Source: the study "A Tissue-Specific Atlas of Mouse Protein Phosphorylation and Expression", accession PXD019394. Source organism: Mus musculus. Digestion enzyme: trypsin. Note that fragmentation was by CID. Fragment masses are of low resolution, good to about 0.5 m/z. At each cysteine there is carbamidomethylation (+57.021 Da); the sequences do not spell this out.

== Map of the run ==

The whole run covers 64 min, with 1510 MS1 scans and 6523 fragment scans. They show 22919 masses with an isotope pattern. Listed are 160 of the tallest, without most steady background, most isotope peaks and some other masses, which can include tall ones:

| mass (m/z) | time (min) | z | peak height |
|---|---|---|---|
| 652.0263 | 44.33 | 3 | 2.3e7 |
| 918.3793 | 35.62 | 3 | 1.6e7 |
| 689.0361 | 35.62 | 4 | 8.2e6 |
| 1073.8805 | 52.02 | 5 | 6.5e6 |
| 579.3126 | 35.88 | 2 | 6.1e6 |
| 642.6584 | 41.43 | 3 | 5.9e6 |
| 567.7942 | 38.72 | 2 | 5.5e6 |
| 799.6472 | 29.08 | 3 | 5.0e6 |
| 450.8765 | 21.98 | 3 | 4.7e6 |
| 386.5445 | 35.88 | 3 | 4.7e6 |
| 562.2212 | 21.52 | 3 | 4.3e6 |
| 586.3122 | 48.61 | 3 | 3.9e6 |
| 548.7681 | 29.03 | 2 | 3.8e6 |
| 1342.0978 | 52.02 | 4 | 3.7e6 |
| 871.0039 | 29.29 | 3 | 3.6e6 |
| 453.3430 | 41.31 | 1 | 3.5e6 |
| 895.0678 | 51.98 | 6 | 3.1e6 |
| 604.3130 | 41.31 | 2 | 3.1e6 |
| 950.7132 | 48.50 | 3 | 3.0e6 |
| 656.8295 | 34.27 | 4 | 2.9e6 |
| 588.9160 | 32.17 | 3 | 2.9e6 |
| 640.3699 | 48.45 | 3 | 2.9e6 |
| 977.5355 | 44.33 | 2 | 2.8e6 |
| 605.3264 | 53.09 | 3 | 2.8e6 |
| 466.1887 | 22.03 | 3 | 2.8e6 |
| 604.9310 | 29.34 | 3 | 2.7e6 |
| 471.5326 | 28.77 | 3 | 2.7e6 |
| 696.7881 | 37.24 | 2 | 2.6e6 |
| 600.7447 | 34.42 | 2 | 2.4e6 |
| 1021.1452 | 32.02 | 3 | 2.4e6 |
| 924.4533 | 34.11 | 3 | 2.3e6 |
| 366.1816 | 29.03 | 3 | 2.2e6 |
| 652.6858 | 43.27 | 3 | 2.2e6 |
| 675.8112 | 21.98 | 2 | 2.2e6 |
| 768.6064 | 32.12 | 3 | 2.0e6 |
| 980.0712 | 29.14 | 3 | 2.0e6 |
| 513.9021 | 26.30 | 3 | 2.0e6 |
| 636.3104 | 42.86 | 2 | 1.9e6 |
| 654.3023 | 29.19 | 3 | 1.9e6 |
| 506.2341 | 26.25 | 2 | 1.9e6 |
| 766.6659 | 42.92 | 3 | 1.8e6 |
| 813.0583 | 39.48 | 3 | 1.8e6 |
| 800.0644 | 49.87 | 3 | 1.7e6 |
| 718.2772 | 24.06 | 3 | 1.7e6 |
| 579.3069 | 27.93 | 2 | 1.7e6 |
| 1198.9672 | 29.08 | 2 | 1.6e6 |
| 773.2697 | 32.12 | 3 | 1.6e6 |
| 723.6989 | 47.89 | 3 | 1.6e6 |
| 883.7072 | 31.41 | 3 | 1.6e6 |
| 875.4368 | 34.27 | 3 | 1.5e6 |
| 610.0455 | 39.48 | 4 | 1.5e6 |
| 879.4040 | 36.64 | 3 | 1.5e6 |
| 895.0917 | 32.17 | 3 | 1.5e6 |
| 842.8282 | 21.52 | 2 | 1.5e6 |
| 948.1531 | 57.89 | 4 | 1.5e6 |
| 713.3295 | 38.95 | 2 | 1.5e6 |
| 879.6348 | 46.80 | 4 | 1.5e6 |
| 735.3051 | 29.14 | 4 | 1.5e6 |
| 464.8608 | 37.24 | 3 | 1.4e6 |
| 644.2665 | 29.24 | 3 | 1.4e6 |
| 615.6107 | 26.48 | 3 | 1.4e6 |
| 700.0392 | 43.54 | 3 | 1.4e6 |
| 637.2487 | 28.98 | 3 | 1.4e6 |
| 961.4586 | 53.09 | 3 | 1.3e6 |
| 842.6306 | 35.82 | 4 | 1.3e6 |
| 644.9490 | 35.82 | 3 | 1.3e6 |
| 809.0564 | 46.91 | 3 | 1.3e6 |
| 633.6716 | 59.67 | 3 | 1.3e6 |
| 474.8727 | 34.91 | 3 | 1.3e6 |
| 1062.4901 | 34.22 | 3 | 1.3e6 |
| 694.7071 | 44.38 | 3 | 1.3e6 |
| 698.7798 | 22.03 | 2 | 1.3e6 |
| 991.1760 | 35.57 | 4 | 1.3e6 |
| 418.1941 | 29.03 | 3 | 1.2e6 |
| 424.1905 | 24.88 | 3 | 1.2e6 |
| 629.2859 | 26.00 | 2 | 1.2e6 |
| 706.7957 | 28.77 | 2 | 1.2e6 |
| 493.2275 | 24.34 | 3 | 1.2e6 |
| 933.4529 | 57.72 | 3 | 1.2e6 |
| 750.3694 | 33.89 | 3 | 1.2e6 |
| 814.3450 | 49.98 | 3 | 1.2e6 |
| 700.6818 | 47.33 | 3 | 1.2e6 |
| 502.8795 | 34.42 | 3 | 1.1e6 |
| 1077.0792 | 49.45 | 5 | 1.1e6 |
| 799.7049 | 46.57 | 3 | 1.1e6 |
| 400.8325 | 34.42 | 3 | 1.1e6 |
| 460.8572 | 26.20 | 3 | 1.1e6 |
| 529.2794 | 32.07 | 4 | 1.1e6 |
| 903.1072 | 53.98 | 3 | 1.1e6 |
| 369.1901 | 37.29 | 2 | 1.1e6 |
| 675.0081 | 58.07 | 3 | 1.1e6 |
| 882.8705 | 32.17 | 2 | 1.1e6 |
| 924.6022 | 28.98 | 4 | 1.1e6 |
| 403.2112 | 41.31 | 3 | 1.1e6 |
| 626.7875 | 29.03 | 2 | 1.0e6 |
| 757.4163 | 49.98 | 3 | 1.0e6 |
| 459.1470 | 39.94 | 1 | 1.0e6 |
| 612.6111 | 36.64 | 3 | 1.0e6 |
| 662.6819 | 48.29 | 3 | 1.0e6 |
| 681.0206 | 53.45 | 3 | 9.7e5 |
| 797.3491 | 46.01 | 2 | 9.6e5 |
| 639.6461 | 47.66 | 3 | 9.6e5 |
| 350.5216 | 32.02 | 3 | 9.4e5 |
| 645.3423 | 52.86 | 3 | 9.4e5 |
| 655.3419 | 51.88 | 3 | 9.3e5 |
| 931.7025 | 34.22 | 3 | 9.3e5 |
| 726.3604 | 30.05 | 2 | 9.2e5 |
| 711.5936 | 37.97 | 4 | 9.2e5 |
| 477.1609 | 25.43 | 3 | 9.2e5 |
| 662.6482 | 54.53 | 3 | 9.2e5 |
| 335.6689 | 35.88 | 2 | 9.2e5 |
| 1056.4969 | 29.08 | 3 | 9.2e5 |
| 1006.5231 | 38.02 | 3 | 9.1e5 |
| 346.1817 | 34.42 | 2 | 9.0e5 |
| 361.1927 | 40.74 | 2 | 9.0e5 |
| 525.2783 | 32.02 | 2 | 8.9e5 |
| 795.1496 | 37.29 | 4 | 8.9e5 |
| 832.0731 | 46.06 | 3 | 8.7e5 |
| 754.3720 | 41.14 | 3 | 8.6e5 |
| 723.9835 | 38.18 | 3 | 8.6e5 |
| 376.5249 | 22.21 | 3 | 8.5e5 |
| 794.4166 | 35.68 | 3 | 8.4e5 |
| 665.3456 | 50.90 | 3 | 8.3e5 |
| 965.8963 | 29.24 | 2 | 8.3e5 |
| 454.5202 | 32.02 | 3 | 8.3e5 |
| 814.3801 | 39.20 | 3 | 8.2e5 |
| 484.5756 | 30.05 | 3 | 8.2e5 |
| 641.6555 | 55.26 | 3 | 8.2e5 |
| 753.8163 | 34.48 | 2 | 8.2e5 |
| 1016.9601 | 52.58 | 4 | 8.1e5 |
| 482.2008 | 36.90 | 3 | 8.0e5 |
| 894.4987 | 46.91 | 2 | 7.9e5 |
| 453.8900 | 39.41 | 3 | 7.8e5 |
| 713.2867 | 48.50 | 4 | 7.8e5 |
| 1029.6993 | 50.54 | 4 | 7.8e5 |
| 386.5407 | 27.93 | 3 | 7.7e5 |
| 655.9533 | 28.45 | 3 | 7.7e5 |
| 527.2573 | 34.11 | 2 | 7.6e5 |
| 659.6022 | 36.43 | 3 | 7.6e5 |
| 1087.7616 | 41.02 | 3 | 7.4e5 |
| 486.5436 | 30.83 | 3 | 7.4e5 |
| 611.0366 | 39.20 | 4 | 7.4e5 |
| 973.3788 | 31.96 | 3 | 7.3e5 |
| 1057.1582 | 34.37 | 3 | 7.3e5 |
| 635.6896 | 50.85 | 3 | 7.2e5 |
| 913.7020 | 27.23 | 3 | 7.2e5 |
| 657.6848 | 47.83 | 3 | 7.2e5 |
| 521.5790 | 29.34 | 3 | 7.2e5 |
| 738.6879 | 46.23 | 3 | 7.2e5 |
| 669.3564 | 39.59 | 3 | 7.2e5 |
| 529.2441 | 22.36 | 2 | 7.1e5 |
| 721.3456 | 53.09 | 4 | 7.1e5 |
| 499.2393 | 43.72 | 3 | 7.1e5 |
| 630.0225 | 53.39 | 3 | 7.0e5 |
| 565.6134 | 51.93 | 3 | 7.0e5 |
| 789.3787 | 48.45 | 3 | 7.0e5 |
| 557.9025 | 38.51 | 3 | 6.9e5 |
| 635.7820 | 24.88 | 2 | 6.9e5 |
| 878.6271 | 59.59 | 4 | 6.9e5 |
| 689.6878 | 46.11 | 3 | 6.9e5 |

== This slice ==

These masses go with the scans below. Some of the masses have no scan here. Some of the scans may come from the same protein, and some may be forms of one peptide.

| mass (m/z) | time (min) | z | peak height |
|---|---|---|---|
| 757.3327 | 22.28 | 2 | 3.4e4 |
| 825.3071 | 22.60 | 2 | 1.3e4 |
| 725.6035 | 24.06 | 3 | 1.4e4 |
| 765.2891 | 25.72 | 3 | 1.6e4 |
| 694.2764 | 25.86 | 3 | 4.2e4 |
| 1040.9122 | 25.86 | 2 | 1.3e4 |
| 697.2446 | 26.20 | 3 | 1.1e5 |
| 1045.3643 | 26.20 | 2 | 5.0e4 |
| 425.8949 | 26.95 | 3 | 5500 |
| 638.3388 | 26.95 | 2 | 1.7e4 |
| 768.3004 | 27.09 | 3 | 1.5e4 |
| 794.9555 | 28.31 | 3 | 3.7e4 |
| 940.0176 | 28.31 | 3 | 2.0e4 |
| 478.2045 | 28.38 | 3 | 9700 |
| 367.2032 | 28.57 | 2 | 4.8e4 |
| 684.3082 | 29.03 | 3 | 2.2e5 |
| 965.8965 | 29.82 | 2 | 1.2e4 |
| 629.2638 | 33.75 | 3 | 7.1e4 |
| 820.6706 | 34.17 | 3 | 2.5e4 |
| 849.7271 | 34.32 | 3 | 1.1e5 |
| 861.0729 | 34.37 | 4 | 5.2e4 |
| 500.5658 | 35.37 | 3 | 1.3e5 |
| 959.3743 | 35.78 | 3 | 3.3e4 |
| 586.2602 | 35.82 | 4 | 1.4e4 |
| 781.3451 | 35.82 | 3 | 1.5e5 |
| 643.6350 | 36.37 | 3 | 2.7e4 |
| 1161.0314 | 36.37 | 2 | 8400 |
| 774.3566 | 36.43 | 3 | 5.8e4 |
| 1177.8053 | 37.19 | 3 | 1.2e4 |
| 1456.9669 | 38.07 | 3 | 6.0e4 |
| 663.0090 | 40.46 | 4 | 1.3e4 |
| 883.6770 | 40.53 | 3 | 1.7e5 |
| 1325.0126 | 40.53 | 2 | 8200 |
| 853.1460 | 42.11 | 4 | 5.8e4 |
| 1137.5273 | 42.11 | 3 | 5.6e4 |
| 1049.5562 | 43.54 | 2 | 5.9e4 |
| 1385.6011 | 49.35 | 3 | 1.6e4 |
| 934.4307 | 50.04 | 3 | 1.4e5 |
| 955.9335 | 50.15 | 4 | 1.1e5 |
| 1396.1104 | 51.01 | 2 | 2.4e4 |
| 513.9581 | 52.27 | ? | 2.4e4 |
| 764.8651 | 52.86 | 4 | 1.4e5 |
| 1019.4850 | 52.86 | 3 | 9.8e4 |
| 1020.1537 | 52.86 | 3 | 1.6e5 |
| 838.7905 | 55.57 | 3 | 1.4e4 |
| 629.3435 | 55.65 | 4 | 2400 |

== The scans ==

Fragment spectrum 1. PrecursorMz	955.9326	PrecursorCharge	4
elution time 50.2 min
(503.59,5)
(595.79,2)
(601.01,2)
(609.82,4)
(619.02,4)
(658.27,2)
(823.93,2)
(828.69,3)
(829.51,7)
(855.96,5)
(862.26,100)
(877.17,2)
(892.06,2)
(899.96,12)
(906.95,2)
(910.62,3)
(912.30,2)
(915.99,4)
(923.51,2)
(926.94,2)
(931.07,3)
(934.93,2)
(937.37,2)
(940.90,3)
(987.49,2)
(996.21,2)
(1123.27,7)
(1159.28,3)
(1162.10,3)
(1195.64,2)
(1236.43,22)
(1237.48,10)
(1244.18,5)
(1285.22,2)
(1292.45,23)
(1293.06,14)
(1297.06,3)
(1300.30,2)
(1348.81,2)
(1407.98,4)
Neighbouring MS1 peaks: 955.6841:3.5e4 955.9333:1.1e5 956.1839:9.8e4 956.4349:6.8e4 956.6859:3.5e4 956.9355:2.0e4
Peak annotations: 1292.45 y23^2 | 862.26 y23^3 | 899.96 y24^3 +L | 619.02 b11^2 | 915.99 b17^2 | 987.49 y8-18 | 1236.43 b11 or b22^2
Interpretation: GTSVMVTHYFLPPDDAVQS(+79.97)DDDSGTVPDYNQLKK selected as M+1 [weak, 40%]; else GTSVMVTHYFLPPDDAVQSDDDS(+79.97)GTVPDYNQLKK selected as M+1 [very weak, 35%]; else GTSVMVTHYFLPPDDAVQSDDDSGT(+79.97)VPDYNQLKK selected as M+1 [very weak, 15%]
Positional isomers that this scan does not fully resolve.

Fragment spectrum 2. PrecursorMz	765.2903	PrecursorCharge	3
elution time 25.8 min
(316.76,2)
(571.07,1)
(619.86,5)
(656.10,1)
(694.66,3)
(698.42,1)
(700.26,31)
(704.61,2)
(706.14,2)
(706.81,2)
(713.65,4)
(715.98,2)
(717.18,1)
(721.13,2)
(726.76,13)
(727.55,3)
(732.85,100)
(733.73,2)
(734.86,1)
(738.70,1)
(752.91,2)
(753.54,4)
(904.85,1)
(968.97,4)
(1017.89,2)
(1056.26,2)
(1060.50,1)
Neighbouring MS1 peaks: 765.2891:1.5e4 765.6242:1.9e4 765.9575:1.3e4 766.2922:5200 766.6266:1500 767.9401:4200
Peak annotations: 619.86 y10^2 | 1056.26 b8 | 713.65 y12-98^2 | 753.54 y12-18^2 | 968.97 y16-98^2 | 732.85 precursor-98^3
Interpretation: MQNS(+79.97)DDERPQVS(+79.97)DEDGRR [strong, 90%]

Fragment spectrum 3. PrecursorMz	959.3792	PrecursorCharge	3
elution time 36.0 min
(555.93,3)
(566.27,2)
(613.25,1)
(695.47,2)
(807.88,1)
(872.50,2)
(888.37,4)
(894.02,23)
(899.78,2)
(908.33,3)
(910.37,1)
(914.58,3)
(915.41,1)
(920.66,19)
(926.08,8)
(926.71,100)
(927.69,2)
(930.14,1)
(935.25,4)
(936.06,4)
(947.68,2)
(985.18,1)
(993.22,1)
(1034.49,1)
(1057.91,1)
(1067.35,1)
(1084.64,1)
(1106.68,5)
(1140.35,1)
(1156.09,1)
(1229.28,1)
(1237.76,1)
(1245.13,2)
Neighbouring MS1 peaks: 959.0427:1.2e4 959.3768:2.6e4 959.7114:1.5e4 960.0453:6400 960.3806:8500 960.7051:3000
Peak annotations: 566.27 y5 | 555.93 y10^2 | 908.33 b7 | 935.25 y17-98^2 | 1106.68 b19-98^2 | 926.71 precursor-98^3
Interpretation: RVIENT(+79.97)DGS(+79.97)EEEMDARDSDFNGTK selected as M+1 [strong, 90%]

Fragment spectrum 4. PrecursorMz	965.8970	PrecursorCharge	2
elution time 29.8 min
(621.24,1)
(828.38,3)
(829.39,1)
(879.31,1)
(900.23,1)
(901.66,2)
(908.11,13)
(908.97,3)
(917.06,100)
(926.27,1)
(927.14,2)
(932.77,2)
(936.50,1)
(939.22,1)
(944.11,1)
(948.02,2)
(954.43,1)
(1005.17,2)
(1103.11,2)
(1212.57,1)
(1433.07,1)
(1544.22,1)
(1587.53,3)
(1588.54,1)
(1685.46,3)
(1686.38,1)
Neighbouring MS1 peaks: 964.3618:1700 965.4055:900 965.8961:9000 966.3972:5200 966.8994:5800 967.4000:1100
Peak annotations: 621.24 y5 | 879.31 y7 +EE | 828.38 b7 | 1685.46 b14 | 1005.17 y9-98 | 954.43 b9-98 | 1212.57 b11-98 | 1587.53 b14-98 | 917.06 precursor-98^2 | 829.39 b7 13C | 1588.54 b14-98 13C | 1686.38 b14 13C
Interpretation: RVIENTDGS(+79.97)EEEMDAR [strong, 90%]

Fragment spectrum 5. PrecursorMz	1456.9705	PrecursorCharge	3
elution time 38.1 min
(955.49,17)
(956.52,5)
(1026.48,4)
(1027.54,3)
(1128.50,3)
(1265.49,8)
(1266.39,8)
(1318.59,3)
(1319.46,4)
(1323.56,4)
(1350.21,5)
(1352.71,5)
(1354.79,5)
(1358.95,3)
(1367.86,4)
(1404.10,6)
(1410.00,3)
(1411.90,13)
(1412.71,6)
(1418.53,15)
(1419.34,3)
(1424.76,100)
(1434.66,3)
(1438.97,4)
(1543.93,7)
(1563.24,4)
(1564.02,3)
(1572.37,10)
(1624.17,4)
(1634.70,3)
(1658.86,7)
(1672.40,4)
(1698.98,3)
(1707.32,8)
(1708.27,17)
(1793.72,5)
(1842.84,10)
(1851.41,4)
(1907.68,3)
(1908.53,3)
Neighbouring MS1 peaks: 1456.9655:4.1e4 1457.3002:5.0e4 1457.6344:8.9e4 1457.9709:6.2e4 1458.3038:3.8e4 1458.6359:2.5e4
Peak annotations: 955.49 y9 | 1026.48 y10 +A | 1352.71 y14 | 1634.70 y17 +ANP | 1572.37 y30^2 | 1318.59 b22^2 | 1672.40 b30^2 | 1128.50 b10-98 | 1354.79 b24-98^2 | 1411.90 b25-98^2 | 1658.86 b31-98^2 | 1707.32 b32-98^2 | 1424.76 precursor-98^3 | 956.52 y9 13C | 1027.54 y10 13C
Interpretation: VKLDDDS(+79.97)EEDEESRECQESTSSVANPSPAAAPPSVAVEEK [very weak, 25%]; else VKLDDDSEEDEESRECQES(+79.97)TSSVANPSPAAAPPSVAVEEK [very weak, 15%]; else VKLDDDSEEDEES(+79.97)RECQESTSSVANPSPAAAPPSVAVEEK [very weak, 15%]; else VKLDDDSEEDEESRECQESTS(+79.97)SVANPSPAAAPPSVAVEEK [very weak, 15%]
Positional isomers that this scan does not fully resolve.

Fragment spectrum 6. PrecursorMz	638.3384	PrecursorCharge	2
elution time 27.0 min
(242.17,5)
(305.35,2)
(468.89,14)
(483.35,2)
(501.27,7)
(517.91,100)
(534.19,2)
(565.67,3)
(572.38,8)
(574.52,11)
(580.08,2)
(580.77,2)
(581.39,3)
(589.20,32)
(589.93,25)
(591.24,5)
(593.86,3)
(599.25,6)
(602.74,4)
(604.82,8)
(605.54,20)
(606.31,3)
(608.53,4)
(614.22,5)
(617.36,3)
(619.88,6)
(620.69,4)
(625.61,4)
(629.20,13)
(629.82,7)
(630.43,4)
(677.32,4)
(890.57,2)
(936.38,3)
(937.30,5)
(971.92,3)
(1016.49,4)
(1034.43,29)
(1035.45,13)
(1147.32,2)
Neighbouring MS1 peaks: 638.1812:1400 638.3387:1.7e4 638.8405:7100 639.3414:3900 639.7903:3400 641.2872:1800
Peak annotations: 501.27 y5 | 937.30 y9 | 1034.43 y10 +P | 517.91 y10^2 | 574.52 y11^2 +L | 242.17 b2 +KL | 608.53 b6 | 483.35 y5-18 | 936.38 y10-98 | 1016.49 y10-18 | 468.89 y10-98^2 | 591.24 b6-17 | 677.32 b7-98 | 589.20 precursor-98^2 | 629.20 precursor-18^2 | 1035.45 y10 13C
Interpretation: KLPPTAS(+79.97)PVSAK [strong, 95%]

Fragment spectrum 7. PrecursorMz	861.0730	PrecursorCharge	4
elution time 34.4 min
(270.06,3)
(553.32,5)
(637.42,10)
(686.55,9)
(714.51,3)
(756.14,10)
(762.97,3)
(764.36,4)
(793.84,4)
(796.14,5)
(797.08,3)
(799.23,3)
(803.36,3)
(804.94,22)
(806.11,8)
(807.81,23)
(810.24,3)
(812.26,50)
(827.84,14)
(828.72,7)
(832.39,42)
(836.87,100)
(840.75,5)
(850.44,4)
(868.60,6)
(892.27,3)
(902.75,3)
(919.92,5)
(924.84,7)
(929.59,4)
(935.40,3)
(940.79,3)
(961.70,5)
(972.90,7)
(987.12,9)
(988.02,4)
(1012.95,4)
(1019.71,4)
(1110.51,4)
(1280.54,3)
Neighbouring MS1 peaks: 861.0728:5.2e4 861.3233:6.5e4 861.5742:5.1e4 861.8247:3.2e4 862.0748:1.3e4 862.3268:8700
Peak annotations: 935.40 y7 | 686.55 y11^2 | 1110.51 y19^2 | 924.84 y24^3 | 270.06 b3 +GPD | 868.60 b17^2 | 553.32 y9-98^2 | 637.42 y11-98^2 | 804.94 y14-98^2 | 919.92 y16-98^2 | 1280.54 y23-98^2 | 987.12 b20-98^2 | 756.14 y13-98^2 or a8 | 836.87 precursor-98^4
Interpretation: GPDGTLENGEDHGPEDDPAS(+79.97)PAS(+79.97)TEDEHYSR [weak, 55%]; else GPDGTLENGEDHGPEDDPAS(+79.97)PAST(+79.97)EDEHYSR [very weak, 20%]; else GPDGTLENGEDHGPEDDPAS(+79.97)PASTEDEHYS(+79.97)R [very weak, 10%]
Positional isomers that this scan does not fully resolve.

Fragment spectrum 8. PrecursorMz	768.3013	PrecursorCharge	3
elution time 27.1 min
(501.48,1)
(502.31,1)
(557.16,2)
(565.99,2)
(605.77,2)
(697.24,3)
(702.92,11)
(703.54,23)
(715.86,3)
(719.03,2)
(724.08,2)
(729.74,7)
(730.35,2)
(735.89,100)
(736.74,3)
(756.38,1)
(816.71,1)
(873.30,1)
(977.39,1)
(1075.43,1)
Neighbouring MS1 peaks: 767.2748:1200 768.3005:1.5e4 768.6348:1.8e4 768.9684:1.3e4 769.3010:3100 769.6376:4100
Peak annotations: 715.86 y12^2 | 1075.43 b9 | 605.77 y10-18^2 | 977.39 b9-98 | 735.89 precursor-98^3
Interpretation: ARIYS(+79.97)SDSDEGS(+79.97)EEDKAQR [weak, 55%]; else ARIY(+79.97)SSDSDEGS(+79.97)EEDKAQR [very weak, 15%]; else ARIYSS(+79.97)DSDEGS(+79.97)EEDKAQR [very weak, 15%]
Positional isomers that this scan does not fully resolve.

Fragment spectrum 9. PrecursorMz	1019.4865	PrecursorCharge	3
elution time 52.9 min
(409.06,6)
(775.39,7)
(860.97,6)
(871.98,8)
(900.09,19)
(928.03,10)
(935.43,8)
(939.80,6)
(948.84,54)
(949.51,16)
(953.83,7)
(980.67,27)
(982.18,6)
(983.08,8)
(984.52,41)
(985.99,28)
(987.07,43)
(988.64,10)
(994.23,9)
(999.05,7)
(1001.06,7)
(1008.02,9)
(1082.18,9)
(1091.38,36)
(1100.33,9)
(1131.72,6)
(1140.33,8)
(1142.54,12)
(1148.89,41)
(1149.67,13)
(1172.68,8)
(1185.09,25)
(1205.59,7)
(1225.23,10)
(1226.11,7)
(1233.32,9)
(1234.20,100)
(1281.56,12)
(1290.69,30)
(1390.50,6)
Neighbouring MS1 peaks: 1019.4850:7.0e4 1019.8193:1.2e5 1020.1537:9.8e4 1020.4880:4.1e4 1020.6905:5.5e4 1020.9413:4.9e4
Peak annotations: 775.39 y6 | 948.84 y16^2 | 984.52 y17^2 +A | 1091.38 y19^2 +LT | 1148.89 y20^2 +D | 1205.59 y21^2 +I | 1234.20 y22^2 +G | 1290.69 y23^2 +L | 860.97 y23^3 | 982.18 y26^3 +YSL | 988.64 b9 | 939.80 y16-18^2 | 935.43 y17-98^2 | 985.99 y18-98^2 | 1100.33 y20-98^2 | 1185.09 y22-98^2 | 1225.23 y22-18^2 | 1281.56 y23-18^2 | 1142.54 b11-18 | 900.09 y16-98^2 or y15^2 | 987.07 precursor-98^3
Interpretation: LYSLLGIDLTAPSNNSSPRDS(+79.97)PCKENK [weak, 45%]; else LYSLLGIDLTAPSNNSS(+79.97)PRDSPCKENK [very weak, 25%]; else LYSLLGIDLTAPSNNS(+79.97)SPRDSPCKENK [very weak, 10%]; else LYSLLGIDLTAPS(+79.97)NNSSPRDSPCKENK [very weak, 10%]
Positional isomers that this scan does not fully resolve.

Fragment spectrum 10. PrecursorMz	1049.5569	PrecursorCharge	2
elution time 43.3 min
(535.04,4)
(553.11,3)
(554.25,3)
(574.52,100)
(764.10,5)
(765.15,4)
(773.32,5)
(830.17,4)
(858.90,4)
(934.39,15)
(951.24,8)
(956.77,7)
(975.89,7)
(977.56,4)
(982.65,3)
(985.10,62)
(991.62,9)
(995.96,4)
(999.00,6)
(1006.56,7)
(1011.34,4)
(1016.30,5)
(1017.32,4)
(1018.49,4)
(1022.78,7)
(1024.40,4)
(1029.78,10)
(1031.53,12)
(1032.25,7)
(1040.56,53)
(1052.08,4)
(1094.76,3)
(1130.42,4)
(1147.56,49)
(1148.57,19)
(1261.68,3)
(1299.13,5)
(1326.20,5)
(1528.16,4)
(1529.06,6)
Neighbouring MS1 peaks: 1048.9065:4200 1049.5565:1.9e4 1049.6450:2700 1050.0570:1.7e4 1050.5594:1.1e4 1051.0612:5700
Peak annotations: -
Interpretation: no peptide assigned

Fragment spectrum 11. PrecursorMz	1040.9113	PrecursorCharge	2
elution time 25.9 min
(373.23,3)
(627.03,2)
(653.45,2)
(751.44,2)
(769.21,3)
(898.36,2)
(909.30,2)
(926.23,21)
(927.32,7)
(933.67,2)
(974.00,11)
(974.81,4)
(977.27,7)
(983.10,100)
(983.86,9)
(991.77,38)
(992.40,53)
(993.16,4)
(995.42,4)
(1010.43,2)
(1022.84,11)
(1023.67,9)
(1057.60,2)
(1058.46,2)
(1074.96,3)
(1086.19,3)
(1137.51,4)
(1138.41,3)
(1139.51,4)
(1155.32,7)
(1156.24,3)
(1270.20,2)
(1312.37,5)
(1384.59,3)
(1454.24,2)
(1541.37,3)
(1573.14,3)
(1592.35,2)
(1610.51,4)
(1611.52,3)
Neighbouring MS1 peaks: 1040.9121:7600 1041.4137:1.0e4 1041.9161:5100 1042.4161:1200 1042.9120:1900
Peak annotations: 373.23 y3 +PTR | 627.03 y5 +SS(+79.97) | 769.21 y7 +AA | 995.42 y9 +PE | 926.23 b8 | 1086.19 b9 +C | 1312.37 b11 +PE | 1541.37 b14 +AAS | 977.27 y9-18 | 1057.60 y10-98 | 1137.51 y10-18 | 909.30 b8-17 | 1610.51 b15-98 | 992.40 precursor-98^2 | 927.32 b8 13C | 1058.46 y10-98 13C | 1611.52 b15-98 13C
Interpretation: KSYESSEDCPEAASS(+79.97)PTR [strong, 90%]; else KSYESSEDCPEAAS(+79.97)SPTR [very weak, 5%]
Positional isomers that this scan does not fully resolve.

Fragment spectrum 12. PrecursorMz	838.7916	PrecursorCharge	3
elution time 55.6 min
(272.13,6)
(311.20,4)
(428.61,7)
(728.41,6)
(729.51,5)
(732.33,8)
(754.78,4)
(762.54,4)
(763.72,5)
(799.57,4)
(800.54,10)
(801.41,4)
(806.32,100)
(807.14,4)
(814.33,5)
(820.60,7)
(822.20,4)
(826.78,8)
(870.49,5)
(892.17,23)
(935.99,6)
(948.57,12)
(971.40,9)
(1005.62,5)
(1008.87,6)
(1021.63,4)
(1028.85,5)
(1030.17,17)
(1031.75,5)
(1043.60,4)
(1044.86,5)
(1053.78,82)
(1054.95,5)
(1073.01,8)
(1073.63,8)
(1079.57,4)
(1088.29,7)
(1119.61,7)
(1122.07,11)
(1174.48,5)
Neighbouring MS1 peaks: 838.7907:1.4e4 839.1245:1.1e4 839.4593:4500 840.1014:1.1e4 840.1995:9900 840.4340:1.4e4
Peak annotations: 272.13 y2 +PR | 728.41 y6 | 971.40 y8 +DK | 892.17 y16^2 | 948.57 y17^2 +L | 1053.78 y19^2 +PL | 732.33 b6 | 1122.07 b20^2 | 1088.29 y20-98^2 | 311.20 b3-98 | 1008.87 b19-98^2 | 1073.01 b20-98^2 | 806.32 precursor-98^3
Interpretation: KLS(+79.97)PLLSPLQDSLADKTLLEPR [very strong, 99%]

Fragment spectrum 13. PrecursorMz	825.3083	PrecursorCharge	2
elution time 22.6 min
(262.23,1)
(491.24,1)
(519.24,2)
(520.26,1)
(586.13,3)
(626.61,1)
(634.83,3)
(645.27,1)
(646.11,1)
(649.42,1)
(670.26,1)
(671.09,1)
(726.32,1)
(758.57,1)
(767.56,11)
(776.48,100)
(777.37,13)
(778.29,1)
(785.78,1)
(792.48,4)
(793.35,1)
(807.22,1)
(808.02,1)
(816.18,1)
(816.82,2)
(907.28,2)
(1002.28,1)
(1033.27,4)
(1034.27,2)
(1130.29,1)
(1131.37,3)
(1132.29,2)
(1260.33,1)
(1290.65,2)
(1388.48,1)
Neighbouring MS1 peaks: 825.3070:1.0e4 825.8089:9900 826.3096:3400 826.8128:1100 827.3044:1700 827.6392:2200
Peak annotations: 907.28 y7 | 1131.37 y9 +GS(+79.97) | 634.83 y10^2 +H | 519.24 b5 | 1388.48 b12 | 1033.27 y9-98 | 586.13 y10-98^2 | 645.27 b7-98 | 1290.65 b12-98 | 776.48 precursor-98^2 | 1034.27 y9-98 13C | 1132.29 y9 13C
Interpretation: (-17.03)-QAQAHGS(+79.97)EEEEESR [very strong, 99%]

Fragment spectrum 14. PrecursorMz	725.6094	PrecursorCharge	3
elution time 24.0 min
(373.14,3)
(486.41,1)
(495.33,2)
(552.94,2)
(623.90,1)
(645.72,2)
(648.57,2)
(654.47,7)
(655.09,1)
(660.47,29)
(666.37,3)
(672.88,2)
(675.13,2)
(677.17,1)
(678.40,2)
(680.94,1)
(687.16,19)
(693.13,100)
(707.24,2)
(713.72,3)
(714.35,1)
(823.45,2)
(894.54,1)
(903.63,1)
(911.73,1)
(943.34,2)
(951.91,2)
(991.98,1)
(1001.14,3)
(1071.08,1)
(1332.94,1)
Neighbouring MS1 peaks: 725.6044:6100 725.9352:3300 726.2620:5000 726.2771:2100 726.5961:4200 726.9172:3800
Peak annotations: -
Interpretation: unidentified

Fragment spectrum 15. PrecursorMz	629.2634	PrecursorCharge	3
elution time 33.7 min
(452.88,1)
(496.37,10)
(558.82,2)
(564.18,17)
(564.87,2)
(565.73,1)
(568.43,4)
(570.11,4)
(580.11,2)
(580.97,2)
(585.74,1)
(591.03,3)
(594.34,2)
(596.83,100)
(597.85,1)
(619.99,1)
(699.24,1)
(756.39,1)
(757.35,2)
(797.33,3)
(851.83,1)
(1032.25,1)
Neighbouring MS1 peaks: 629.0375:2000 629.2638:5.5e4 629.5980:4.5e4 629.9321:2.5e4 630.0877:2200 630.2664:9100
Peak annotations: 757.35 y6 | 496.37 y8^2 +PH | 797.33 b6-98 | 596.83 precursor-98^3
Interpretation: IYRS(+79.97)QS(+79.97)PHYFQSGR [moderate, 80%]; else IY(+79.97)RSQS(+79.97)PHYFQSGR [very weak, 10%]
Positional isomers that this scan does not fully resolve.

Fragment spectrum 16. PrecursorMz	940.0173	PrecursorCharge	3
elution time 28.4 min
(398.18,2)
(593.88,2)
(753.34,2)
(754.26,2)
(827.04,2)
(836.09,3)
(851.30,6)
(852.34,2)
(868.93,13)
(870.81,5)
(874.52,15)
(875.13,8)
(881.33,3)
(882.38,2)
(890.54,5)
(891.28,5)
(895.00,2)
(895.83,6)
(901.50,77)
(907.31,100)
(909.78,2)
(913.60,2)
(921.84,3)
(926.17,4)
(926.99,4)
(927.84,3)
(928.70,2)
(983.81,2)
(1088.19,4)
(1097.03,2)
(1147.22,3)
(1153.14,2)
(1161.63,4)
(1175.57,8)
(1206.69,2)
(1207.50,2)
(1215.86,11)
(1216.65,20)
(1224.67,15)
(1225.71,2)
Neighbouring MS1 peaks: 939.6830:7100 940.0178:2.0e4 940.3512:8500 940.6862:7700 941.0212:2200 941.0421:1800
Peak annotations: 1161.63 b19^2 | 398.18 y4-98 | 593.88 y10-98^2 | 891.28 y14-18^2 | 1215.86 y21-98^2 | 870.81 b15-98^2 | 1224.67 b21-98^2 | 907.31 precursor-98^3
Interpretation: CEESGLERGEEQEHS(+79.97)EPEEGS(+79.97)PR selected as M+1 [moderate, 65%]; else CEES(+79.97)GLERGEEQEHSEPEEGS(+79.97)PR selected as M+1 [very weak, 30%]
Positional isomers that this scan does not fully resolve.

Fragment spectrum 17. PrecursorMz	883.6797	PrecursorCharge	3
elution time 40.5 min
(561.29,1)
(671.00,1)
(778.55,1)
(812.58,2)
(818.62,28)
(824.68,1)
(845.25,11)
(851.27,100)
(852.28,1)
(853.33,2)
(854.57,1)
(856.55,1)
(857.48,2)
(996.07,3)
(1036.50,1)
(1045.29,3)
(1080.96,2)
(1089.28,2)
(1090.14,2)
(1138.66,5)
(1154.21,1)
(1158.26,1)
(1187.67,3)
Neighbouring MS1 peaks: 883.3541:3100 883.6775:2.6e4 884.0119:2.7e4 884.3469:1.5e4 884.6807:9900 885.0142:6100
Peak annotations: 1187.67 b20^2 | 996.07 b17-98^2 | 1138.66 b20-98^2 | 851.27 precursor-98^3
Interpretation: AFDFEKDDKDLS(+79.97)GS(+79.97)EEDVADEK [strong, 90%]

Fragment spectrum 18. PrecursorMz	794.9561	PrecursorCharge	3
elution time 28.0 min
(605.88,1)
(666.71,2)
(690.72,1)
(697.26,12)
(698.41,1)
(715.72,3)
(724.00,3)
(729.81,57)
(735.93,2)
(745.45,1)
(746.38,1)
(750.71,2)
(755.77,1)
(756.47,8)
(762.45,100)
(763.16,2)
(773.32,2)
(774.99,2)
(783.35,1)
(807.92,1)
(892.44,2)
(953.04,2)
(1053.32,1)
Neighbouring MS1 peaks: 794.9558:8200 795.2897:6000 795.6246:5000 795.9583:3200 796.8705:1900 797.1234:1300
Peak annotations: 715.72 y12^2 | 762.45 precursor-98^3
Interpretation: ARIYS(+79.97)S(+79.97)DSDEGS(+79.97)EEDKAQR [very weak, 25%]; else ARIYS(+79.97)S(+79.97)DS(+79.97)DEGSEEDKAQR [very weak, 20%]; else ARIY(+79.97)SS(+79.97)DSDEGS(+79.97)EEDKAQR [very weak, 10%]; else ARIY(+79.97)SS(+79.97)DS(+79.97)DEGSEEDKAQR [very weak, 10%]
Positional isomers that this scan does not fully resolve.

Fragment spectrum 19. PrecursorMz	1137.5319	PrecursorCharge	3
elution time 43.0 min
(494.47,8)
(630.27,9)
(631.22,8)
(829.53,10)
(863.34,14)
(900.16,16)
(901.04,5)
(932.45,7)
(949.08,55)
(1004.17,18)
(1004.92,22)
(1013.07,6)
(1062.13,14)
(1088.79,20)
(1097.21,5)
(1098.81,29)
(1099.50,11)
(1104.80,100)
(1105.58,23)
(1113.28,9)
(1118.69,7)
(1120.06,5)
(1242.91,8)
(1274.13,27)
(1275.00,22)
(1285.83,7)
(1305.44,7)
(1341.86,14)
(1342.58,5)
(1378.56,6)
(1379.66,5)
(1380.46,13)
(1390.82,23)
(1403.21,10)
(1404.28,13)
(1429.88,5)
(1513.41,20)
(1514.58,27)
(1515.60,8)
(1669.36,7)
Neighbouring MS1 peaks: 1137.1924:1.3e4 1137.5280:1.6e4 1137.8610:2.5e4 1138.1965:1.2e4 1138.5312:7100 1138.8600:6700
Peak annotations: 630.27 y5 | 829.53 y7 +AQ | 1513.41 y14 | 1004.17 y19^2 | 1274.13 y24^2 | 1380.46 y26^2 +PD | 863.34 b7 | 949.08 b17^2 | 1062.13 b19^2 +PE | 1390.82 b26^2 | 1305.44 b12-98 | 900.16 b17-98^2 | 1013.07 b19-98^2 | 1341.86 b26-98^2 | 932.45 a8 | 1088.79 b30^3 or y21-17^2 | 1104.80 precursor-98^3
Interpretation: RLSLT(+79.97)PDPEKGEPPALDPESQGGEAQPPECK selected as M+1 [weak, 50%]; else RLS(+79.97)LTPDPEKGEPPALDPESQGGEAQPPECK selected as M+1 [weak, 40%]
Positional isomers that this scan does not fully resolve.

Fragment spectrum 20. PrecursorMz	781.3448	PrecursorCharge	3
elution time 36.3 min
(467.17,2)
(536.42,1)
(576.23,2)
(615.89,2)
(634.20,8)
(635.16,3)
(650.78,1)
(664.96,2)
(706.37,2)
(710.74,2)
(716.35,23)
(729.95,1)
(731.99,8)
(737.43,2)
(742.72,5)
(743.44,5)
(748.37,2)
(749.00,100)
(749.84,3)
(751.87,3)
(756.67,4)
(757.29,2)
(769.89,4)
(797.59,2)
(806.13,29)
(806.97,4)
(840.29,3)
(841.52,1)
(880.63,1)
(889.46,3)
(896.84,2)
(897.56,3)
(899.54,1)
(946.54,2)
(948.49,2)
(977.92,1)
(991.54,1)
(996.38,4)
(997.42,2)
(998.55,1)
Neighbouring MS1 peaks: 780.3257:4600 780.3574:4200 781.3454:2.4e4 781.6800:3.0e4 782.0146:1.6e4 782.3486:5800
Peak annotations: 996.38 y9 | 806.13 y14^2 | 889.46 y15^2 +S(+79.97) | 731.99 b5 | 634.20 b5-98 | 749.00 precursor-98^3 | 635.16 b5-98 13C | 997.42 y9 13C
Interpretation: RQS(+79.97)IS(+79.97)PPYKEPSAYQSSTR [very strong, 99%]

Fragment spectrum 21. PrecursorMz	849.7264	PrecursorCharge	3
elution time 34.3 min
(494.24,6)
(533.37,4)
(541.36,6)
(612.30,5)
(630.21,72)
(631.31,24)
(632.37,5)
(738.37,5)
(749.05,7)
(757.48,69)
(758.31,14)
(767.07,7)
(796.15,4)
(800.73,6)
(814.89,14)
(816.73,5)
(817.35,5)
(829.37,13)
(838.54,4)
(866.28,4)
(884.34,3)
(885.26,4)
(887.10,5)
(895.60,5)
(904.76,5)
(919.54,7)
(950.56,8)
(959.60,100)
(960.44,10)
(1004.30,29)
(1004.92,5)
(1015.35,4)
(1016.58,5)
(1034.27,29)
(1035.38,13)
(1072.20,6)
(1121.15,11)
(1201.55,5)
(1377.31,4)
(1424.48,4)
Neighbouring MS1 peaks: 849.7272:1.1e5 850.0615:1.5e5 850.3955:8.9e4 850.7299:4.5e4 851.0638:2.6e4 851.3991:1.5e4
Peak annotations: 533.37 y4 | 630.21 y5 +P | 829.37 y7 +AQ | 1015.35 y9 +GE | 757.48 y14^2 | 814.89 y15^2 +D | 1004.30 y19^2 | 541.36 b5 | 919.54 b9 | 1034.27 b10 +D | 738.37 b14^2 | 767.07 b15^2 +G | 895.60 b18^2 +GEA | 959.60 b19^2 +Q | 1121.15 b22^2 +PPE | 612.30 y5-18 | 1016.58 b10-18 | 950.56 b19-18^2 | 631.31 y5 13C | 1035.38 b10 13C
Interpretation: PEKGEPPALDPESQGGEAQPPECK [strong, 90%]

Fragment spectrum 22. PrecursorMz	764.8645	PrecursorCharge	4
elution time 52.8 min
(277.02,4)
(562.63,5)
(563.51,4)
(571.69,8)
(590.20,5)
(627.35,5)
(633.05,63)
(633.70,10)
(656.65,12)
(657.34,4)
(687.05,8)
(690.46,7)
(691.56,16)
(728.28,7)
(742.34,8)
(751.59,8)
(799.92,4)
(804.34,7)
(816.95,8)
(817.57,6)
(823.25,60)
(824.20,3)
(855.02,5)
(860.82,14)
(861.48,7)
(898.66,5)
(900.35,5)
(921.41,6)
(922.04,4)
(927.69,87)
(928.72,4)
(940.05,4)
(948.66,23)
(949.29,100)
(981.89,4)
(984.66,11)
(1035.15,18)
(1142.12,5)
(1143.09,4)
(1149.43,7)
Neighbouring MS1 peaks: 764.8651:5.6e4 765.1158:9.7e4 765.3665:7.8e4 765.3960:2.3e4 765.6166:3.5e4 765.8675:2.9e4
Peak annotations: 799.92 y13^2 | 571.69 y14^3 +N | 949.29 y16^2 +PS | 633.05 y16^3 | 984.66 y17^2 +A | 656.65 y17^3 | 1035.15 y18^2 +T | 823.25 y22^3 | 860.82 y23^3 +L | 898.66 y24^3 +L | 927.69 y25^3 +S | 981.89 y26^3 +Y | 277.02 b2 +LY | 590.20 b5 +SLL | 940.05 y16-18^2 | 742.34 b7-18
Interpretation: LYSLLGIDLTAPSNNSSPRDS(+79.97)PCKENK [weak, 45%]; else LYSLLGIDLTAPSNNSS(+79.97)PRDSPCKENK [very weak, 30%]; else LYSLLGIDLTAPSNNS(+79.97)SPRDSPCKENK [very weak, 10%]; else LYSLLGIDLTAPS(+79.97)NNSSPRDSPCKENK [very weak, 10%]
Positional isomers that this scan does not fully resolve.

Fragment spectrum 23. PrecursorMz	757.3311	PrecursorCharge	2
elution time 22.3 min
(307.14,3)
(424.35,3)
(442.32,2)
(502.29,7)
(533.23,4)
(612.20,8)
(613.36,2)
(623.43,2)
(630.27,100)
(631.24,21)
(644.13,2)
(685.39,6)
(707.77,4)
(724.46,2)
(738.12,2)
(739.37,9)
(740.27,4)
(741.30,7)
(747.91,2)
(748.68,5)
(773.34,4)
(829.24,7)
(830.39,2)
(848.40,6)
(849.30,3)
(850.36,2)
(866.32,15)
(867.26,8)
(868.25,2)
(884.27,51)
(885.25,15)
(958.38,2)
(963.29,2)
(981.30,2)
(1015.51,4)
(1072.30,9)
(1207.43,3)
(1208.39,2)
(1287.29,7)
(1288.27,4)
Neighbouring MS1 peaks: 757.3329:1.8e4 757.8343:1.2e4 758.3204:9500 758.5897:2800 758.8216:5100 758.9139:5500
Against scan 21, this peptide measures about 1033.51 Da lighter. The peaks in common include scan 21's y4, y5, y7 and y9.
Peak annotations: 307.14 y2 +CK | 533.23 y4 +PE | 630.27 y5 +P | 829.24 y7 +AQ | 958.38 y8 +E | 1015.51 y9 +G | 1072.30 y10 +G | 685.39 b7 | 884.27 b9 +AQ | 981.30 b10 +P | 1207.43 b12 +PE | 612.20 y5-18 | 741.30 y6-17 | 738.12 b8-18 | 739.37 b8-17 | 866.32 b9-18 | 963.29 b10-18 | 631.24 y5 13C | 830.39 y7 13C | 885.25 b9 13C | 1208.39 b12 13C
Interpretation: PESQGGEAQPPECK [very strong, 99%]

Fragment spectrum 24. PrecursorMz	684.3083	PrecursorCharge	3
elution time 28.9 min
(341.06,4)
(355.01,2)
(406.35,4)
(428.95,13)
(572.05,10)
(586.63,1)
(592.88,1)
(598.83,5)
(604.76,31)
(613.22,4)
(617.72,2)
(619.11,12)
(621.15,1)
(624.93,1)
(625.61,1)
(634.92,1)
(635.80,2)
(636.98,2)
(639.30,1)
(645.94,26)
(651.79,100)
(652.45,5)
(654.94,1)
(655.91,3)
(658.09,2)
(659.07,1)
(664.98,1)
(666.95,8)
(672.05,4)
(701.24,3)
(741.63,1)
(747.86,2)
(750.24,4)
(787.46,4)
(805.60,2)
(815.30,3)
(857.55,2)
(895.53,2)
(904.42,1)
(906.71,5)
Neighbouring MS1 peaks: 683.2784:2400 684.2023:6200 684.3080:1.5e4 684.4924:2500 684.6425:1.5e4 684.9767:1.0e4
Peak annotations: 666.95 y11^2 | 750.24 y12^2 +S(+79.97) | 906.71 y15^2 +PSQ | 604.76 y15^3 | 857.55 y15-98^2 | 895.53 b15-18^2 | 651.79 precursor-98^3
Interpretation: (-17.03)-QQPSQS(+79.97)PRTSPNRLS(+79.97)PK [weak, 40%]; else (-17.03)-QQPSQS(+79.97)PRTS(+79.97)PNRLSPK [very weak, 35%]; else (-17.03)-QQPSQSPRTS(+79.97)PNRLS(+79.97)PK [very weak, 5%]
Positional isomers that this scan does not fully resolve.

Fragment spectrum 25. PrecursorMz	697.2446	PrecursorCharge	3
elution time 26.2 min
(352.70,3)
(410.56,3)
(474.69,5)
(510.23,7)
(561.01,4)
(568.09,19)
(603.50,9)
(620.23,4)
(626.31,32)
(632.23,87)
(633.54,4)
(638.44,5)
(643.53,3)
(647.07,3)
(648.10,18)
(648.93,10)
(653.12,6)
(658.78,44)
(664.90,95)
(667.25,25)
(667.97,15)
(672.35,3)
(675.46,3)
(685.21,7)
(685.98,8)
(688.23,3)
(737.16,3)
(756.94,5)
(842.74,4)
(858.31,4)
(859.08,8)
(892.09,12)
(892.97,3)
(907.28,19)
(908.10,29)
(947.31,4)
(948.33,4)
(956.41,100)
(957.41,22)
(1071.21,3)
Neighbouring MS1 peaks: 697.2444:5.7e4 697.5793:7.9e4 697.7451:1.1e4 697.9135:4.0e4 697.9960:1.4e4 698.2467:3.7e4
Peak annotations: 756.94 y5 | 1071.21 y8 +DAQ | 352.70 b5^2 | 474.69 b7^2 +DE | 510.23 b8^2 +A | 568.09 b9^2 +D | 603.50 b10^2 +A | 667.25 b11^2 +Q | 892.09 b14^2 +S(+79.97)S(+79.97)D | 858.31 y7-98 | 842.74 b14-98^2 | 907.28 b15-98^2 | 658.78 b11-18^2 or b11-17^2 | 956.41 b15^2 or y7 | 664.90 precursor-98^3
Interpretation: YREVRDEADAQS(+79.97)S(+79.97)DEC [very strong, 99%]

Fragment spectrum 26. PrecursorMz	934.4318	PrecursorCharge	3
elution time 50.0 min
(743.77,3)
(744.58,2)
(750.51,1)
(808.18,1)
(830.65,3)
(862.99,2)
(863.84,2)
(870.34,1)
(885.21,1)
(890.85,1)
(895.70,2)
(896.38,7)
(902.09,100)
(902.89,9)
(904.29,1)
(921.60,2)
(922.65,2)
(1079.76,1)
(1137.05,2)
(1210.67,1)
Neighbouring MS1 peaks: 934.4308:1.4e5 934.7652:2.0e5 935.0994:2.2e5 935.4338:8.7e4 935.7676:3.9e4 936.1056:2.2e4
Peak annotations: 743.77 y14^2 | 921.60 y17^2 +LNQ | 830.65 y23-98^3 | 902.09 precursor-98^3
Interpretation: TLS(+79.97)FDTSKLNQPGSIVDEGEHSFGR [weak, 50%]; else T(+79.97)LSFDTSKLNQPGSIVDEGEHSFGR [very weak, 35%]
Positional isomers that this scan does not fully resolve.

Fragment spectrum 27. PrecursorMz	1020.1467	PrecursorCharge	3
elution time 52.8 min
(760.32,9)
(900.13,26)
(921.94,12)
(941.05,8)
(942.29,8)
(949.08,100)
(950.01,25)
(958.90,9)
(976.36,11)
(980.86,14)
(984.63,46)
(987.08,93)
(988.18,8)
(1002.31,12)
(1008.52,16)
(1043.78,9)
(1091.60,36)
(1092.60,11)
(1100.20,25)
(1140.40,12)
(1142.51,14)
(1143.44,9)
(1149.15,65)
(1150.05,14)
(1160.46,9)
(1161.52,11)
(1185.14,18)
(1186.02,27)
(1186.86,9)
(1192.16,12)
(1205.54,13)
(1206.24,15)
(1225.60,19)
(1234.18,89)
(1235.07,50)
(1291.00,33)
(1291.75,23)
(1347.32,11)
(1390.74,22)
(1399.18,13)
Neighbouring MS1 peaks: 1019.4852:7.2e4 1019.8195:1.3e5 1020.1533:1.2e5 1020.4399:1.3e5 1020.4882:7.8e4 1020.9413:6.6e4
Peak annotations: 949.08 y16^2 | 984.63 y17^2 +A | 1091.60 y19^2 +LT | 1149.15 y20^2 +D | 1205.54 y21^2 +I | 1234.18 y22^2 +G | 1291.00 y23^2 +L | 1347.32 y24^2 +L | 1390.74 y25^2 +S | 760.32 b7 | 1160.46 b11 | 1100.20 y20-98^2 | 1185.14 y22-98^2 | 987.08 precursor-98^3
Interpretation: LYSLLGIDLTAPSNNSSPRDS(+79.97)PCKENK selected as M+2 [very weak, 35%]; else LYSLLGIDLTAPSNNSS(+79.97)PRDSPCKENK selected as M+2 [very weak, 10%]; else LYSLLGIDLTAPSNN(+0.98)SSPRDS(+79.97)PCKENK selected as M+1 [very weak, 10%]; else LYSLLGIDLTAPSN(+0.98)NSSPRDS(+79.97)PCKENK selected as M+1 [very weak, 10%]

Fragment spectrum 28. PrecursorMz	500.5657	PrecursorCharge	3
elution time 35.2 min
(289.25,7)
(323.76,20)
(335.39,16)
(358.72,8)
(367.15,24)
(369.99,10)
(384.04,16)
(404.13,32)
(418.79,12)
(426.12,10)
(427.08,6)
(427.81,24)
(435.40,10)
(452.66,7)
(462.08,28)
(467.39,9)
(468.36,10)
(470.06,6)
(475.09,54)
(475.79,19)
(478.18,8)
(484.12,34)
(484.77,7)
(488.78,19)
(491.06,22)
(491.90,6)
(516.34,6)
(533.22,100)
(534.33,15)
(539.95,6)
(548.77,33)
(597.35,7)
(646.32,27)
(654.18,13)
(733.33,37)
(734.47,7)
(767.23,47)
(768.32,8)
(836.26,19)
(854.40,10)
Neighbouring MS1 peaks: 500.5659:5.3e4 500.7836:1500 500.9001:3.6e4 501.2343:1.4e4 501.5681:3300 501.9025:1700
Peak annotations: 289.25 y2 +NR | 404.13 y3 +D | 533.22 y4 +E | 646.32 y5 +L | 323.76 y5^2 | 733.33 y6 +S | 367.15 y6^2 | 654.18 b6 | 767.23 b7 +I | 384.04 b7^2 | 854.40 b8 +S | 427.81 b8^2 | 484.12 b9^2 +L | 548.77 b10^2 +E | 516.34 y4-17 | 335.39 b7-98^2 | 418.79 b8-18^2 | 435.40 b9-98^2 | 539.95 b10-18^2 | 534.33 y4 13C | 734.47 y6 13C | 768.32 b7 13C
Interpretation: RSS(+79.97)VSGISLEDNR [weak, 60%]; else RSSVS(+79.97)GISLEDNR [very weak, 25%]; else RS(+79.97)SVSGISLEDNR [very weak, 15%]
Positional isomers that this scan does not fully resolve.

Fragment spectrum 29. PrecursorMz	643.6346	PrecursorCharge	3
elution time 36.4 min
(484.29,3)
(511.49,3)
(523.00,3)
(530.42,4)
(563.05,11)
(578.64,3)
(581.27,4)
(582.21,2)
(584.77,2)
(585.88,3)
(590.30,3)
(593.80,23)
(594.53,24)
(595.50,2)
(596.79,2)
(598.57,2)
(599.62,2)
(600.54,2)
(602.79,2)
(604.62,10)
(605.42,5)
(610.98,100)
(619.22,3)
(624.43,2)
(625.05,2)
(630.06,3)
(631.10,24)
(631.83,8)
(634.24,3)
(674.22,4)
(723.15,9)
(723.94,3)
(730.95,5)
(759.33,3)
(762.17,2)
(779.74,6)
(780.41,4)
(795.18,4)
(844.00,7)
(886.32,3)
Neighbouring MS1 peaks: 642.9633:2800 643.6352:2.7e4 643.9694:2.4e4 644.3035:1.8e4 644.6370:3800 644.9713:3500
Peak annotations: 723.15 y12^2 | 844.00 y14^2 +KI | 563.05 y14^3 | 484.29 b4 | 604.62 b10^2 | 610.98 precursor-98^3
Interpretation: IEKIGEGT(+79.97)Y(+79.97)GVVYKGR [weak, 60%]; else IEKIGEGT(+79.97)YGVVY(+79.97)KGR [very weak, 30%]
Positional isomers that this scan does not fully resolve.

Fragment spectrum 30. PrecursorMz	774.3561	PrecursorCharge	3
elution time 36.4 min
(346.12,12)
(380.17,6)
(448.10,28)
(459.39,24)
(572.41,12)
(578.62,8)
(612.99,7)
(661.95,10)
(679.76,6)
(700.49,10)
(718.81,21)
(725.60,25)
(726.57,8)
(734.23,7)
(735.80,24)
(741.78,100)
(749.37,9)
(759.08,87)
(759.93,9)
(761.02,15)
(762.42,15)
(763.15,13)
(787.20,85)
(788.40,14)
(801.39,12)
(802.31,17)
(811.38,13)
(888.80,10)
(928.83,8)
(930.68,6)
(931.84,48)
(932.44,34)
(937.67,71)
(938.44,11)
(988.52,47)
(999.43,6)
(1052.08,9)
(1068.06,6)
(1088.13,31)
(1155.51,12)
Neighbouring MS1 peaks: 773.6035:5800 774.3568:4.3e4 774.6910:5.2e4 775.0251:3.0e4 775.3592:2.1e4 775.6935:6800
Peak annotations: 346.12 y3 +QAK | 572.41 y5 +II | 700.49 y6 +Q | 801.39 y7 +T | 1155.51 y10 +PQE | 578.62 y10^2 | 661.95 y11^2 +S(+79.97) | 888.80 y15^2 | 937.67 y16^2 +P | 448.10 b4 | 787.20 b7 +PNQ | 999.43 b9 +PD | 761.02 b13^2 | 811.38 b14^2 +T | 931.84 b16^2 +QI | 988.52 b17^2 +I | 1088.13 b19^2 +QA | 612.99 y11-98^2 | 718.81 y13-98^2 | 762.42 b14-98^2 | 802.31 b14-18^2 | 928.83 y16-17^2 or y16-18^2 | 741.78 precursor-98^3
Interpretation: (-17.03)-QHAQPNQPDS(+79.97)PQETQIIQAK [very strong, 99%]

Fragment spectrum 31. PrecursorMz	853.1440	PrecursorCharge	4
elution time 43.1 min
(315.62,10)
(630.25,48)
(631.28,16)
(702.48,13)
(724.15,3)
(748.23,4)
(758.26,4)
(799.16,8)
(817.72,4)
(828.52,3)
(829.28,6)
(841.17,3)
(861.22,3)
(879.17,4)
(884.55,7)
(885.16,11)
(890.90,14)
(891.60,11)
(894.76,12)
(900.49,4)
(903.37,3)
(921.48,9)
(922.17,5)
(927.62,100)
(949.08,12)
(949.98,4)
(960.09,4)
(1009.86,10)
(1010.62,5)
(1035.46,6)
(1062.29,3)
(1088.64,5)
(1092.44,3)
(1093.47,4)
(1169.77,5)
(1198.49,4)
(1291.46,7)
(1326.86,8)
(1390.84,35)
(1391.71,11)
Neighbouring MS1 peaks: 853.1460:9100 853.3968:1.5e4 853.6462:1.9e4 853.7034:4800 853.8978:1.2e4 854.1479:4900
Compared with scan 21, the neutral mass is about 862.39 Da heavier. Shared peaks include scan 21's y5 and y7. Moved by the same mass, divided by the ion's charge: that scan's b14^2 to 1169.77 (b21^2 here), b18^2 to 1326.86 (b25^2 here), b19^2 to 1390.84 (b26^2 here).
Peak annotations: 630.25 y5 | 315.62 y5^2 | 758.26 y6 +Q | 829.28 y7 +A | 748.23 b6 | 891.60 b16^2 | 949.08 b17^2 +D | 1169.77 b21^2 | 1326.86 b25^2 | 1390.84 b26^2 +Q | 927.62 b26^3 | 894.76 b26-98^3 | 921.48 b26-18^3 | 799.16 b22^3 or b14^2 | 631.28 y5 13C
Interpretation: RLSLT(+79.97)PDPEKGEPPALDPESQGGEAQPPECK [moderate, 65%]; else RLS(+79.97)LTPDPEKGEPPALDPESQGGEAQPPECK [very weak, 35%]
Positional isomers that this scan does not fully resolve.

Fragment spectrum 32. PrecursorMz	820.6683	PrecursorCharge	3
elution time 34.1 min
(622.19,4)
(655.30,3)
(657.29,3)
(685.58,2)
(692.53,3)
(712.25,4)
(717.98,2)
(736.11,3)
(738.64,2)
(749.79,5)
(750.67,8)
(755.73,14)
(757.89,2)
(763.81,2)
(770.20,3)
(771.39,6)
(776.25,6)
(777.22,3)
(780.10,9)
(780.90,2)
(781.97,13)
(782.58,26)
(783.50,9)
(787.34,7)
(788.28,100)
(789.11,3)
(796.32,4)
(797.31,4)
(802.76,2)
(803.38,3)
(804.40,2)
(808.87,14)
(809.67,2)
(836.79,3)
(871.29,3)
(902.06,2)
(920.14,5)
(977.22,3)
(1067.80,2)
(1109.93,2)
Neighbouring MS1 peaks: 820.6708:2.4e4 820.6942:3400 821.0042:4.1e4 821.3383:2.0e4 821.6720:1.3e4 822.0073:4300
Peak annotations: 657.29 y12^2 | 780.10 y15^2 +SSA | 622.19 b5 | 788.28 precursor-98^3
Interpretation: LPS(+79.97)EDS(+79.97)LSSASTSHSENSVHTK [moderate, 65%]; else LPS(+79.97)EDSLSS(+79.97)ASTSHSENSVHTK [very weak, 10%]; else LPS(+79.97)EDSLS(+79.97)SASTSHSENSVHTK [very weak, 5%]
Positional isomers that this scan does not fully resolve.

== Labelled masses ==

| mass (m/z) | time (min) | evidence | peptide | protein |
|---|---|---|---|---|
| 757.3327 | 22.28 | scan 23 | PESQGGEAQPPECK | Fkbp15 |
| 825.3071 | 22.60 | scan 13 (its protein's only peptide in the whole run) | (-17.03)-QAQAHGS(+79.97)EEEEESR | Dnajc17 (rests on one peptide) |
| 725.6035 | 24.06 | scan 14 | unknown | - |
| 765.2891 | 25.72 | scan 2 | MQNS(+79.97)DDERPQVS(+79.97)DEDGRR | Leo1 |
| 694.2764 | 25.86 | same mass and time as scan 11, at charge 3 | KSYESSEDCPEAASS(+79.97)PTR (site uncertain) | Alkbh5 |
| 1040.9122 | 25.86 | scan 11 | KSYESSEDCPEAASS(+79.97)PTR (site uncertain) | Alkbh5 |
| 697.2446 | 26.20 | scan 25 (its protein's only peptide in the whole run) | YREVRDEADAQS(+79.97)S(+79.97)DEC | Polr2m (rests on one peptide) |
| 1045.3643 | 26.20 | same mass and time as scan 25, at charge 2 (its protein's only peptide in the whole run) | YREVRDEADAQS(+79.97)S(+79.97)DEC | Polr2m (rests on one peptide) |
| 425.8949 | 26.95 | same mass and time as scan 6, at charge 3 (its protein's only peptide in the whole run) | KLPPTAS(+79.97)PVSAK | Hdac6 (rests on one peptide) |
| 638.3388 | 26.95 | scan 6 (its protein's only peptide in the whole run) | KLPPTAS(+79.97)PVSAK | Hdac6 (rests on one peptide) |
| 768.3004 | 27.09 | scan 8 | ARIYS(+79.97)SDSDEGS(+79.97)EEDKAQR (site uncertain) | Leo1 |
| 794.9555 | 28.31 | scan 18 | ARIYS(+79.97)S(+79.97)DSDEGS(+79.97)EEDKAQR (only a guess) | Leo1, if the peptide is right |
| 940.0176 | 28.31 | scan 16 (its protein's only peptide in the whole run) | CEESGLERGEEQEHS(+79.97)EPEEGS(+79.97)PR selected as M+1 (site uncertain) | Gpatch8 (rests on one peptide) |
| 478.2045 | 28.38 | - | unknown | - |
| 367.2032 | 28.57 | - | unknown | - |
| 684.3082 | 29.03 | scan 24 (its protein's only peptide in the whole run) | (-17.03)-QQPSQS(+79.97)PRTSPNRLS(+79.97)PK (only a guess) | Elac2, if the peptide is right (rests on one peptide) |
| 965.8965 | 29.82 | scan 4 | RVIENTDGS(+79.97)EEEMDAR | Myh11 |
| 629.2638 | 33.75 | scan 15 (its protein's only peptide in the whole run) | IYRS(+79.97)QS(+79.97)PHYFQSGR (site uncertain) | Gpatch8 (rests on one peptide) |
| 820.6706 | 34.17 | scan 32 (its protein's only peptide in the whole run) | LPS(+79.97)EDS(+79.97)LSSASTSHSENSVHTK (uncertain) | Mtmr2, if the peptide is right (rests on one peptide) |
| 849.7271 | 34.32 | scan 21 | PEKGEPPALDPESQGGEAQPPECK | Fkbp15 |
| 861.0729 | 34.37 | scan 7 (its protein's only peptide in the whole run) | GPDGTLENGEDHGPEDDPAS(+79.97)PAS(+79.97)TEDEHYSR (site uncertain) | Brpf3 (rests on one peptide) |
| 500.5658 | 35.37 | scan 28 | RSS(+79.97)VSGISLEDNR (site uncertain) | Pdlim4 |
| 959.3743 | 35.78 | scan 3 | RVIENT(+79.97)DGS(+79.97)EEEMDARDSDFNGTK selected as M+1 | Myh11 |
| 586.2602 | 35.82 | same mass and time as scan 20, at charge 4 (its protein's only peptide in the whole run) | RQS(+79.97)IS(+79.97)PPYKEPSAYQSSTR | Cdk12 (rests on one peptide) |
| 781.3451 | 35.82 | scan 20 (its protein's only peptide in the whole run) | RQS(+79.97)IS(+79.97)PPYKEPSAYQSSTR | Cdk12 (rests on one peptide) |
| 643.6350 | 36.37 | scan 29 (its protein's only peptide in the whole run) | IEKIGEGT(+79.97)Y(+79.97)GVVYKGR (site uncertain) | Cdk1 (rests on one peptide) |
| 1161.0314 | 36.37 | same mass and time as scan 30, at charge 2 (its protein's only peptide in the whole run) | (-17.03)-QHAQPNQPDS(+79.97)PQETQIIQAK | Ccne2 (rests on one peptide) |
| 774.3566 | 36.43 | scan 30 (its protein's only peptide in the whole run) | (-17.03)-QHAQPNQPDS(+79.97)PQETQIIQAK | Ccne2 (rests on one peptide) |
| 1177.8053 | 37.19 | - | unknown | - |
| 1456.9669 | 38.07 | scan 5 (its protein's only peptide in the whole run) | VKLDDDS(+79.97)EEDEESRECQESTSSVANPSPAAAPPSVAVEEK (only a guess) | Sfswap, if the peptide is right (rests on one peptide) |
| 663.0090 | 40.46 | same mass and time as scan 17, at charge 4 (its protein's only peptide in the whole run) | AFDFEKDDKDLS(+79.97)GS(+79.97)EEDVADEK | Sycp3 (rests on one peptide) |
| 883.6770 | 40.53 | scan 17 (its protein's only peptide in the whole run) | AFDFEKDDKDLS(+79.97)GS(+79.97)EEDVADEK | Sycp3 (rests on one peptide) |
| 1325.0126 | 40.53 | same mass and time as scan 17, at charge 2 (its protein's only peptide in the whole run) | AFDFEKDDKDLS(+79.97)GS(+79.97)EEDVADEK | Sycp3 (rests on one peptide) |
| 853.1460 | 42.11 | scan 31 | RLSLT(+79.97)PDPEKGEPPALDPESQGGEAQPPECK (site uncertain) | Fkbp15 |
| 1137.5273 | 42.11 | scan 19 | RLSLT(+79.97)PDPEKGEPPALDPESQGGEAQPPECK selected as M+1 (site uncertain) | Fkbp15 |
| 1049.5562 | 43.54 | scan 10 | unknown | - |
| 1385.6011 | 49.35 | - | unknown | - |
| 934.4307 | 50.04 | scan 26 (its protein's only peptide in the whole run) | TLS(+79.97)FDTSKLNQPGSIVDEGEHSFGR (site uncertain) | Rab11fip2 (rests on one peptide) |
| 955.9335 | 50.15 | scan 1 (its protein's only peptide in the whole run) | GTSVMVTHYFLPPDDAVQS(+79.97)DDDSGTVPDYNQLKK selected as M+1 (site uncertain) | Hcfc1 (rests on one peptide) |
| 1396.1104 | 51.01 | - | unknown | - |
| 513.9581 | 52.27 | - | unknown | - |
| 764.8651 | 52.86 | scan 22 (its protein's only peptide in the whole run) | LYSLLGIDLTAPSNNSSPRDS(+79.97)PCKENK (site uncertain) | Sbno1 (rests on one peptide) |
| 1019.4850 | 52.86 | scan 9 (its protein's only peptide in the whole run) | LYSLLGIDLTAPSNNSSPRDS(+79.97)PCKENK (site uncertain) | Sbno1 (rests on one peptide) |
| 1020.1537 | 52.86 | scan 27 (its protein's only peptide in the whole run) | LYSLLGIDLTAPSNNSSPRDS(+79.97)PCKENK selected as M+2 (only a guess) | Sbno1, if the peptide is right (rests on one peptide) |
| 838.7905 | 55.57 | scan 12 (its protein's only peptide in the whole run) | KLS(+79.97)PLLSPLQDSLADKTLLEPR | Spatc1l (rests on one peptide) |
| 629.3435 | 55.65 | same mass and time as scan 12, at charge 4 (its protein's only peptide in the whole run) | KLS(+79.97)PLLSPLQDSLADKTLLEPR | Spatc1l (rests on one peptide) |

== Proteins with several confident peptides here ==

- Scans 2 and 8: 2 peptides of RNA polymerase-associated protein LEO1 (Leo1, Q5XJE5). These scans cover residues 244-261 and 604-622 of its 667 residues. Scan 18 may belong here too.
- Scans 3 and 4: 2 peptides of Myosin-11 (Myh11, O08638). These scans cover residues 1946-1969 of its 1972 residues.
- Scans 15 and 16: 2 peptides of G patch domain-containing protein 8 (Gpatch8, A2A6A1). These scans cover residues 1034-1047 and 1165-1187 of its 1505 residues.
- Scans 19, 21, 23 and 31: 3 peptides of FK506-binding protein 15 (Fkbp15, Q6P9Q6). These scans cover residues 1089-1119 of its 1216 residues.